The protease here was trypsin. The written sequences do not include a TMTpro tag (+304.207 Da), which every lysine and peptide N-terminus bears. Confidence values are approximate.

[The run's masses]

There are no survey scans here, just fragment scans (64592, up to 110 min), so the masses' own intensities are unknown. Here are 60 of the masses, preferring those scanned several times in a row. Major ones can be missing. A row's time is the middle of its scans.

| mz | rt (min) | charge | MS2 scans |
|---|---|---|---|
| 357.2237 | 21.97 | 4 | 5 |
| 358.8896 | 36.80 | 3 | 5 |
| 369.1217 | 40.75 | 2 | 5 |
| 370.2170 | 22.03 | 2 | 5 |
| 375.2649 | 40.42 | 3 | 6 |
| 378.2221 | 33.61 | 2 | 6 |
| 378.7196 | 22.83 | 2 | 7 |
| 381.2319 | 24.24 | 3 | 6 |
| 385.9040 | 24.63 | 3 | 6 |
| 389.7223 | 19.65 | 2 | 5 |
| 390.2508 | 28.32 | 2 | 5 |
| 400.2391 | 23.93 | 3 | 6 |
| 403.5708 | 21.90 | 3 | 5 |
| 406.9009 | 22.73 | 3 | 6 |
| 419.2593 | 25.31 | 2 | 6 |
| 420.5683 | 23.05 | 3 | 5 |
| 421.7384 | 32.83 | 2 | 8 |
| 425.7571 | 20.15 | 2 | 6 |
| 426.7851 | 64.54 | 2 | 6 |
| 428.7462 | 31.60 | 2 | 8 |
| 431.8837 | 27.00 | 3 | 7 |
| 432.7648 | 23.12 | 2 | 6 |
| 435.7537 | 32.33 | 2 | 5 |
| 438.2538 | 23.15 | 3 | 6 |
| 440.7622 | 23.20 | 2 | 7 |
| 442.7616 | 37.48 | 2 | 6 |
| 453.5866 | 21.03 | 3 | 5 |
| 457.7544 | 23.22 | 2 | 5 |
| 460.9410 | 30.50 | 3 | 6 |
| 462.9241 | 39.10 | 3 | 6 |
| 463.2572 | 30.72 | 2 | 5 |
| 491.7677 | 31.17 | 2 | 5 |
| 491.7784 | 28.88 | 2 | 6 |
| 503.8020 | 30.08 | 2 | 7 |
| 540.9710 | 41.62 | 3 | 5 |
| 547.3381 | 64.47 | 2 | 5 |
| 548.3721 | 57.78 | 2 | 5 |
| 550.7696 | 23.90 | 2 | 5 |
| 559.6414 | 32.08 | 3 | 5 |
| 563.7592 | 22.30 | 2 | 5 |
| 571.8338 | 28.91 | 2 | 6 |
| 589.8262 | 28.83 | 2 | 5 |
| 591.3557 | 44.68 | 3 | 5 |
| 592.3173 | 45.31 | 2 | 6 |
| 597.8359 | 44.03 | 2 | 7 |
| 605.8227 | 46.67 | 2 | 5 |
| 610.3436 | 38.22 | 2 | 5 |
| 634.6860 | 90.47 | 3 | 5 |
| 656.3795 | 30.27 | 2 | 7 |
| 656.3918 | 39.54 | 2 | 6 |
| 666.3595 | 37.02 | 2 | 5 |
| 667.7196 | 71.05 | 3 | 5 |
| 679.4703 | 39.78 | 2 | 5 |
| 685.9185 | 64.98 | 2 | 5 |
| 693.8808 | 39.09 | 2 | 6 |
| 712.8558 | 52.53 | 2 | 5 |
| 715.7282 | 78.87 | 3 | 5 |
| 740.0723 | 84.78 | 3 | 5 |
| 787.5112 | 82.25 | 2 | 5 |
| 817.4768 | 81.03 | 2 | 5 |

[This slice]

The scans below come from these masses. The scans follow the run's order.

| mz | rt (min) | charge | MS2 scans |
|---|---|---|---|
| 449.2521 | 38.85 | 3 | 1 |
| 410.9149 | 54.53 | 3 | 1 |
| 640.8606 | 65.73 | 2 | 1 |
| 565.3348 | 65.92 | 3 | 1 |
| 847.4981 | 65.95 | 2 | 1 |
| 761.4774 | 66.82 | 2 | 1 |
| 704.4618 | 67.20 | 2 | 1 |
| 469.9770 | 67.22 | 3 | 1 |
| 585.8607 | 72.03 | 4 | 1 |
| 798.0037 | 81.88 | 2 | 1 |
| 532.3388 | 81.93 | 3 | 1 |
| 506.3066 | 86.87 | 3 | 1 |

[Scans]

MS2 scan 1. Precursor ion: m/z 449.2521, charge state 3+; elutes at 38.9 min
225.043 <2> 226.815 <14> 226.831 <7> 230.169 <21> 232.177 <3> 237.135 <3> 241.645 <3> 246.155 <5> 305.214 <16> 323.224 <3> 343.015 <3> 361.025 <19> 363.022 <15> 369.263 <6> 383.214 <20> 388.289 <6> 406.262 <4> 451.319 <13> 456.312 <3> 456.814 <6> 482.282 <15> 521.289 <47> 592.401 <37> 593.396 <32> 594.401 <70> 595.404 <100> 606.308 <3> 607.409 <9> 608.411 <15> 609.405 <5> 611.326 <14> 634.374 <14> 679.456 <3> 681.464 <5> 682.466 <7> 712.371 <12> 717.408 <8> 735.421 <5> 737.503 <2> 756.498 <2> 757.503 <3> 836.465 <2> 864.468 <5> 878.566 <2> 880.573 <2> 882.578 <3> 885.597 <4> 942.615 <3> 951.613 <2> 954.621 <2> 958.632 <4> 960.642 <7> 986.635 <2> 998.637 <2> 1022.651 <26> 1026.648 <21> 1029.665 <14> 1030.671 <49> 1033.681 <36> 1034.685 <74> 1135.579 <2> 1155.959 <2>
Peak assignments: {"y4^2": 241.645, "y2": 246.155, "whole tag": 305.214, "y3": 383.214, "b1": 406.262, "y4": 482.282, "b2": 521.289, "y5": 611.326, "b3": 634.374, "y6": 712.371, "b4-18": 717.408, "b4": 735.421, "a5": 836.465, "b5": 864.468}
Peptide call: TDLTEVHAR, 99%

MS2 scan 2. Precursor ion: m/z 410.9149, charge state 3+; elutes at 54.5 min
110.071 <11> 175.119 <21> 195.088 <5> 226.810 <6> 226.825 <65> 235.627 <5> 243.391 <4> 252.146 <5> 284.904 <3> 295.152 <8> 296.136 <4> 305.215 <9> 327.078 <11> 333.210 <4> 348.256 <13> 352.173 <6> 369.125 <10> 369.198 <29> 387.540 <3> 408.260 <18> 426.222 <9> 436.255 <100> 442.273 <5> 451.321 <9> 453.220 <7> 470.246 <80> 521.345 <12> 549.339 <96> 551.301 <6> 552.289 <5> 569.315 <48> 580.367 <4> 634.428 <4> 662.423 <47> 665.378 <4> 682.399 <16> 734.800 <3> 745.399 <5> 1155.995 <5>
Peak assignments: {"immonium H": 110.071, "y1": 175.119, "internal GH": 195.088, "y4^2": 235.627, "y2-17": 295.152, "internal TGH": 296.136, "whole tag": 305.215, "y3-17": 352.173, "y3": 369.198, "a1": 408.260, "b1": 436.255, "y4-17": 453.220, "y4": 470.246, "a2": 521.345, "b2": 549.339, "y5-18": 551.301, "y5-17": 552.289, "y5": 569.315, "a3": 634.428, "b3": 662.423, "y6-17": 665.378, "y6": 682.399}
Peptide call: MILVTGHR, 99%

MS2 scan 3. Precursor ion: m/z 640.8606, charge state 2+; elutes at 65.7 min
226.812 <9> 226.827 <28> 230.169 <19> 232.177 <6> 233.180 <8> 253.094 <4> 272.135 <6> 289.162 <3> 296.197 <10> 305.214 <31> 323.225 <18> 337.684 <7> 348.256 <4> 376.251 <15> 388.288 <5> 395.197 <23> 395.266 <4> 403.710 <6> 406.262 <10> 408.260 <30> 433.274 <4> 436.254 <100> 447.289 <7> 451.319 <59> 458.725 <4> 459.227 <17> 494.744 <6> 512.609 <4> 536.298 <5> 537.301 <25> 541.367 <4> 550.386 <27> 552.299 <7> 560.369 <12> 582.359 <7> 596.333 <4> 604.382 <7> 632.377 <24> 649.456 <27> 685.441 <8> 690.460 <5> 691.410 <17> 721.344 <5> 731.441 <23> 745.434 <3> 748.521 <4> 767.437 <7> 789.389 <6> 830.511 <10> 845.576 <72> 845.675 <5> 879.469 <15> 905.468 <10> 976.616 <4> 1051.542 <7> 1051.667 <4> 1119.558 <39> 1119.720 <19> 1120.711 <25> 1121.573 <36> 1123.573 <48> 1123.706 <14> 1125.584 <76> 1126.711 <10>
Peak assignments: {"y2-17": 272.135, "y2": 289.162, "whole tag": 305.214, "a1": 348.256, "b1": 376.251, "b2": 447.289, "b3": 560.369, "b4": 691.410, "y6": 721.344, "b6": 879.469, "y8": 905.468}
Peptide call: AALMMGINR, 90%

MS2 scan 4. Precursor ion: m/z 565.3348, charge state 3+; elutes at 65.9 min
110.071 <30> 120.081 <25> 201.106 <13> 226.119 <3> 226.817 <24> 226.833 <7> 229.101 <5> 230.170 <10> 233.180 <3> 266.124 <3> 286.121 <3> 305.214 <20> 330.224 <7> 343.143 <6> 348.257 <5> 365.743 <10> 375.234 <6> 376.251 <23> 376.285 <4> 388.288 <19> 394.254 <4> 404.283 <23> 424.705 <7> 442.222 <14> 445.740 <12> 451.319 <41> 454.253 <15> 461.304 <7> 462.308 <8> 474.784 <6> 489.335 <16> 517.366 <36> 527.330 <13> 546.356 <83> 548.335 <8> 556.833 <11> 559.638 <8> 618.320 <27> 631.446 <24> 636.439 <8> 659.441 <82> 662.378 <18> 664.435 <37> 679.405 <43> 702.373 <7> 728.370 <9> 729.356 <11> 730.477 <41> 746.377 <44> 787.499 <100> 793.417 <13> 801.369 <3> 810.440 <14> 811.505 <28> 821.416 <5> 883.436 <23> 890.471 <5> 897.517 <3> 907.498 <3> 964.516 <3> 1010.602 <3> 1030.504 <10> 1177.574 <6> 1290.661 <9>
Peak assignments: {"internal PM-28": 201.106, "internal AGP": 226.119, "internal PM": 229.101, "internal GPM": 286.121, "whole tag": 305.214, "internal PMN": 343.143, "a1": 348.257, "b1": 376.251, "y5-17^2": 445.740, "y1": 451.319, "y5^2": 454.253, "b2": 489.335, "b3": 546.356, "y2-17": 548.335, "a4": 631.446, "b4": 659.441, "y3-17": 662.378, "y3": 679.405, "b5": 730.477, "b6": 787.499, "y4-17": 793.417, "y4": 810.440, "y5-17": 890.471, "y5": 907.498, "y6": 964.516}
Peptide call: ALGLAGPMNNK, 99%
Likely co-fragmented peptide: VLFFHQNETVR (3+, m/z 565.32): y3 375.234, b2 517.366, y5 618.320, b3 664.435, y6 746.377, b4 811.505, y7 883.436, y8 1030.504, y9 1177.574, y10 1290.661

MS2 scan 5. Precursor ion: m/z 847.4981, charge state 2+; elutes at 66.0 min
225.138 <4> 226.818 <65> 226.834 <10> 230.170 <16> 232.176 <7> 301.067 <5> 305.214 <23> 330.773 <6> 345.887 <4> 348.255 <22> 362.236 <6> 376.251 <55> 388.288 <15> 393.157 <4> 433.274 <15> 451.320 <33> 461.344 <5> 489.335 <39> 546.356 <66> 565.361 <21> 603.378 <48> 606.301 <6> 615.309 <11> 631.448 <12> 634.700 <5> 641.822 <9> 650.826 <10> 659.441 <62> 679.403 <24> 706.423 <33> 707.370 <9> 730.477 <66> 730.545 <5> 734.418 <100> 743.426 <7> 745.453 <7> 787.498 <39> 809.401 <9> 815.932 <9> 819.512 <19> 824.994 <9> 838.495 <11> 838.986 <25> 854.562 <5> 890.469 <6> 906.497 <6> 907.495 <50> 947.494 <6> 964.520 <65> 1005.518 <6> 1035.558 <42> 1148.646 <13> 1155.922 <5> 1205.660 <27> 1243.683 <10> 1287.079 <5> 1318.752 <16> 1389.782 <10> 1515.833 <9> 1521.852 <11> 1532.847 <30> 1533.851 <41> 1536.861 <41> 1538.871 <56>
Same neutral mass as scan 4, in a different charge state and at about the same time. The peaks in common include that scan's b3, b4, b5, b6, y1, y3, y5 and y6.
Peak assignments: {"whole tag": 305.214, "a1": 348.255, "b1": 376.251, "y1": 451.320, "a2": 461.344, "b2": 489.335, "b3": 546.356, "y2": 565.361, "a4": 631.448, "b4": 659.441, "y3": 679.403, "b5": 730.477, "b6": 787.498, "prec-18^2": 838.495, "prec-17^2": 838.986, "y5-17": 890.469, "y5": 907.495, "y6-17": 947.494, "y6": 964.520, "y7": 1035.558, "y8": 1148.646, "y9": 1205.660, "b10": 1243.683, "y10": 1318.752}
Peptide call: ALGLAGPMNNK, 99%

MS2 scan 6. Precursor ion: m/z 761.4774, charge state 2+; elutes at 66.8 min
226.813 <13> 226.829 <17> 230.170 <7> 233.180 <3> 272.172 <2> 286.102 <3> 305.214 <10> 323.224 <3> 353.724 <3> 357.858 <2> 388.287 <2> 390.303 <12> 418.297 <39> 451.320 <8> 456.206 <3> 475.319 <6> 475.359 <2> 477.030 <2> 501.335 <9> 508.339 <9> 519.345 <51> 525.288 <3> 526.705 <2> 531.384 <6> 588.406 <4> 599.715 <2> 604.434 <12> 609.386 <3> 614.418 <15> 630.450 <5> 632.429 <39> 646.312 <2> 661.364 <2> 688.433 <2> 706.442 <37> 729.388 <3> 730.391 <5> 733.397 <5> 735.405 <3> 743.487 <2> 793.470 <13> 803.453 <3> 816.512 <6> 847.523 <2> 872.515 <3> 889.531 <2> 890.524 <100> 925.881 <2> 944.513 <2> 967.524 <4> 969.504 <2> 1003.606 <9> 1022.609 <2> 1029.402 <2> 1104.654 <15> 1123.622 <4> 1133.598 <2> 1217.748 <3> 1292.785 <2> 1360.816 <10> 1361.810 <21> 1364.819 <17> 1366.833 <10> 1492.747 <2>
Peak assignments: {"whole tag": 305.214, "y4^2": 353.724, "a1": 390.303, "b1": 418.297, "y1": 451.320, "b2-18": 501.335, "y2": 508.339, "b2": 519.345, "a3": 604.434, "y3": 609.386, "b3-18": 614.418, "b3": 632.429, "y4-18": 688.433, "y4": 706.442, "y5": 793.470, "b5": 816.512, "y6-18": 872.515, "y6": 890.524, "y7": 1003.606, "y8": 1104.654}
Peptide call: ITIPSPTGK, 99%

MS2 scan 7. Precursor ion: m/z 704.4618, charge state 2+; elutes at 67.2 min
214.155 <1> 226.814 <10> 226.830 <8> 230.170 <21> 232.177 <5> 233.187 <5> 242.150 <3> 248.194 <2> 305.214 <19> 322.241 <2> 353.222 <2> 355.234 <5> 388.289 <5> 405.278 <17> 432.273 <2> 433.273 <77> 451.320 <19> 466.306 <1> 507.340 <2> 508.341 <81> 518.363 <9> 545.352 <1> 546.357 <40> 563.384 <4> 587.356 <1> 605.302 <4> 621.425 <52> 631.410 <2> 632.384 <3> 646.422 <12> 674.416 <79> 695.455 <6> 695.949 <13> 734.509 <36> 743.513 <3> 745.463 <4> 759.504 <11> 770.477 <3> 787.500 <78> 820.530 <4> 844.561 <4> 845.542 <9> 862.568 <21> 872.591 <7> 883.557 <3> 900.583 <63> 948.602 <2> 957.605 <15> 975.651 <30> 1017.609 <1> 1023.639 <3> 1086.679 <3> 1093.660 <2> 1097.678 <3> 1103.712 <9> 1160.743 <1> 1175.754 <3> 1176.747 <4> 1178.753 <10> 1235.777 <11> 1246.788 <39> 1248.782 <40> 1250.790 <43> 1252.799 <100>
Peak assignments: {"internal LQ-28": 214.155, "internal LQ": 242.150, "whole tag": 305.214, "internal LQL": 355.234, "a1": 405.278, "b1": 433.273, "y1": 451.320, "y2": 508.341, "a2": 518.363, "b2": 546.357, "y3": 621.425, "a3": 646.422, "b3": 674.416, "prec-18^2": 695.455, "prec-17^2": 695.949, "y4": 734.509, "a4": 759.504, "b4-17": 770.477, "b4": 787.500, "y5-17": 845.542, "y5": 862.568, "a5": 872.591, "b5-17": 883.557, "b5": 900.583, "b6": 957.605, "y6": 975.651}
Peptide call: QLQLIGK, 99%

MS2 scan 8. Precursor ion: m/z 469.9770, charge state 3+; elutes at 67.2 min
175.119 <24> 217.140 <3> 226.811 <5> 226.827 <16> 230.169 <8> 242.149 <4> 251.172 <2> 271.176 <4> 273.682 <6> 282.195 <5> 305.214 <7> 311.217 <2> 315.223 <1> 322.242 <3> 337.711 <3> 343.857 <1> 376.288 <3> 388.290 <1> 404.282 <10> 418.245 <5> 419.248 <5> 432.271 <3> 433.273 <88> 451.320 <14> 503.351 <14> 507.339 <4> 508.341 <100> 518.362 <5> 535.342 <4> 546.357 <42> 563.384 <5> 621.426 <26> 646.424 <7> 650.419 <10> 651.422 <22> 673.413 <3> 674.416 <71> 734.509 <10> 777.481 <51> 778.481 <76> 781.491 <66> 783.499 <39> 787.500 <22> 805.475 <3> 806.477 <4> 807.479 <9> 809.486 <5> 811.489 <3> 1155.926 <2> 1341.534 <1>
The same neutral mass as scan 7, in a different charge state and at about the same time. Shared peaks include that scan's b1, b2, b3, b4, y1, y2, y3 and y4.
Peak assignments: {"internal LQ": 242.149, "whole tag": 305.214, "y3^2": 311.217, "b1": 433.273, "y1": 451.320, "y2": 508.341, "a2": 518.362, "b2": 546.357, "y3": 621.426, "a3": 646.424, "b3": 674.416, "y4": 734.509, "b4": 787.500}
Peptide call: QLQLIGK, 99%

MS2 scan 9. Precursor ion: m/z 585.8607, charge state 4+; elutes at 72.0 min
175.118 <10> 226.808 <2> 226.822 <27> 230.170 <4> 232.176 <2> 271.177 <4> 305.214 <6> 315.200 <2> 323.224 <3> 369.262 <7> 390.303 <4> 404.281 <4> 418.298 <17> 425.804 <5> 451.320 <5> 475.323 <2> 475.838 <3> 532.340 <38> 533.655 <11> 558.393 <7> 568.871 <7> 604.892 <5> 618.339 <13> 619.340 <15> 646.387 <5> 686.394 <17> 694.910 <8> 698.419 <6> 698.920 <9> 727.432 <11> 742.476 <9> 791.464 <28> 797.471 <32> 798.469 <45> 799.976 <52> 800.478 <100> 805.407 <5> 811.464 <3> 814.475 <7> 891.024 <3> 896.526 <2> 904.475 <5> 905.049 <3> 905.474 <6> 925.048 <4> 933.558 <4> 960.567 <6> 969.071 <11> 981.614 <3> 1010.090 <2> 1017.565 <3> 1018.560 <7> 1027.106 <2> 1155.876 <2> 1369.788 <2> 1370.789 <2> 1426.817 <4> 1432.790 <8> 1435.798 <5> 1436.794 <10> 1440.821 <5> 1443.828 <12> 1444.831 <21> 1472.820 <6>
Peak assignments: {"y1": 175.118, "y2-17": 271.177, "whole tag": 305.214, "y3-18": 369.262, "b1": 404.281, "b2": 475.323, "b3": 532.340, "y13^3": 533.655, "y10^2": 646.387, "y11-17^2": 686.394, "y11^2": 694.910, "b5": 742.476, "y13-17^2": 791.464, "y13^2": 799.976, "y13^2 iso1": 800.478, "y15-17^2": 896.526, "y15^2": 905.049, "y16-17^2": 925.048, "y16^2": 933.558, "y17-17^2": 960.567, "y17^2": 969.071, "b16^2": 1027.106, "y11-18": 1370.789}
Peptide call: VAGPIPLPTRINRYTVLR, 90%

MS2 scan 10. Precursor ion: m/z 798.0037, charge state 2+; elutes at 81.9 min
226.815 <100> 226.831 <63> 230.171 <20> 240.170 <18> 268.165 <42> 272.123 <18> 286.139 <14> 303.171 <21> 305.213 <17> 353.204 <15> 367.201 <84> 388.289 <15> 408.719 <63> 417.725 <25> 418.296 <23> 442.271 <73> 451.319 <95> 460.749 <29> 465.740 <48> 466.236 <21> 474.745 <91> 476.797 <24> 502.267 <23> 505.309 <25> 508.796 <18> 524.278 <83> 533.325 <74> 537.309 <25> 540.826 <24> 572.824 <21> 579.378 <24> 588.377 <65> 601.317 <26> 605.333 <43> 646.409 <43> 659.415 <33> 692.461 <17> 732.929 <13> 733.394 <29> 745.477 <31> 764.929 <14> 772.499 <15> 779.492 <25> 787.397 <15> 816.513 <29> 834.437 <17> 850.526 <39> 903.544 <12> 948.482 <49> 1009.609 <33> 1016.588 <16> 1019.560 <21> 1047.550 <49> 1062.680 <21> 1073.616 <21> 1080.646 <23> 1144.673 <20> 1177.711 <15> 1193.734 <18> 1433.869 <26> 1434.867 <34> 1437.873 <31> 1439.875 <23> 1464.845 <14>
Peak assignments: {"whole tag": 305.213, "b1": 418.296, "y1": 451.319, "b2": 533.325, "y2": 579.378, "b3": 646.409, "y3": 692.461, "b4": 745.477, "y4": 779.492, "b5": 816.513, "y5": 850.526, "b6": 903.544, "y7": 1062.680, "y8": 1177.711}
Peptide call: LDLVASLQK, 99%
Likely co-fragmented peptide: HYQTNVPGIYAIGDVIAGPM(ox)LAHK (4+, m/z 798.19): y2 588.377, b2 605.333, y3 659.415, b3 733.394, y4 772.499, b4 834.437, b5 948.482, y6 1016.588, b6 1047.550

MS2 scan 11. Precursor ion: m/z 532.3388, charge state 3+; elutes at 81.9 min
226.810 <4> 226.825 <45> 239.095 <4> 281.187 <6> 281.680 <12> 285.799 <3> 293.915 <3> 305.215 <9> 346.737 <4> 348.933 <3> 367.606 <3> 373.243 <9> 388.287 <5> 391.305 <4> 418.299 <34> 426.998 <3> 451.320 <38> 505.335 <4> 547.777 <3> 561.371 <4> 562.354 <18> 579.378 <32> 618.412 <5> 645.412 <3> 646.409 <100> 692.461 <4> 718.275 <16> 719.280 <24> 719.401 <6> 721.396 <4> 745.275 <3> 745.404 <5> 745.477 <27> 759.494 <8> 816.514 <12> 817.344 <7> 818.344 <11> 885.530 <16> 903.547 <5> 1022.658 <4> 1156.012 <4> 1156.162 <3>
Same neutral mass as scan 10, at another charge and at about the same time. Shared peaks include scan 10's b1, b3, b4, b5, b6, y1, y2 and y3.
Peak assignments: {"y2-17^2": 281.680, "whole tag": 305.215, "y3^2": 346.737, "b1": 418.299, "y1": 451.320, "a2": 505.335, "y2-18": 561.371, "y2-17": 562.354, "y2": 579.378, "a3": 618.412, "b3": 646.409, "y3": 692.461, "b4": 745.477, "b5": 816.514, "b6-18": 885.530, "b6": 903.547}
Peptide call: LDLVASLQK, 99%

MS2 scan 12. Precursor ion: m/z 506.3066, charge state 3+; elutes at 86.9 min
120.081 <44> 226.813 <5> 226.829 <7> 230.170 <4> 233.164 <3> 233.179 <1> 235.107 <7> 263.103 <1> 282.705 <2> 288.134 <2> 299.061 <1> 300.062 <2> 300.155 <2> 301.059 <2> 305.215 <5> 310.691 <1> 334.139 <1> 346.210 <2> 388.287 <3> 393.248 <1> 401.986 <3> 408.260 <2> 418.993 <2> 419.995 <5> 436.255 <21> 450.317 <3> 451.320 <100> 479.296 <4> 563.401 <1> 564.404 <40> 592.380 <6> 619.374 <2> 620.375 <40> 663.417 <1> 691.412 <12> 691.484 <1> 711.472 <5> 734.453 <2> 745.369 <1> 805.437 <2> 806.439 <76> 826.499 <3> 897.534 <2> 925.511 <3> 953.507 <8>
Peak assignments: {"immonium F": 120.081, "internal DF-28": 235.107, "internal DF": 263.103, "y2^2": 282.705, "internal IAD": 300.155, "whole tag": 305.215, "internal ADF": 334.139, "a1": 408.260, "b1": 436.255, "y1": 451.320, "a2": 479.296, "y2": 564.404, "a3": 592.380, "b3": 620.375, "a4": 663.417, "b4": 691.412, "y3": 711.472, "b5": 806.439, "y4": 826.499, "y5": 897.534, "a6": 925.511, "b6": 953.507}
Peptide call: MAIADFLK, 99%

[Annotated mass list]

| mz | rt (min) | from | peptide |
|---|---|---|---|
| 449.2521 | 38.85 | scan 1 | TDLTEVHAR |
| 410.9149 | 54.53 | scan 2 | MILVTGHR |
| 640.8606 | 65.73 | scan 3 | AALMMGINR |
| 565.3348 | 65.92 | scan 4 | ALGLAGPMNNK |
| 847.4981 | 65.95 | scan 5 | ALGLAGPMNNK |
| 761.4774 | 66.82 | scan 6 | ITIPSPTGK |
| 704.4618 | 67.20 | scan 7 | QLQLIGK |
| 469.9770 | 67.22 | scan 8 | QLQLIGK |
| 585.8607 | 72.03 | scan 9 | VAGPIPLPTRINRYTVLR |
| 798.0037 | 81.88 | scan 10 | LDLVASLQK |
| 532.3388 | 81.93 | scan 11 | LDLVASLQK |
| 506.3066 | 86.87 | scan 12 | MAIADFLK |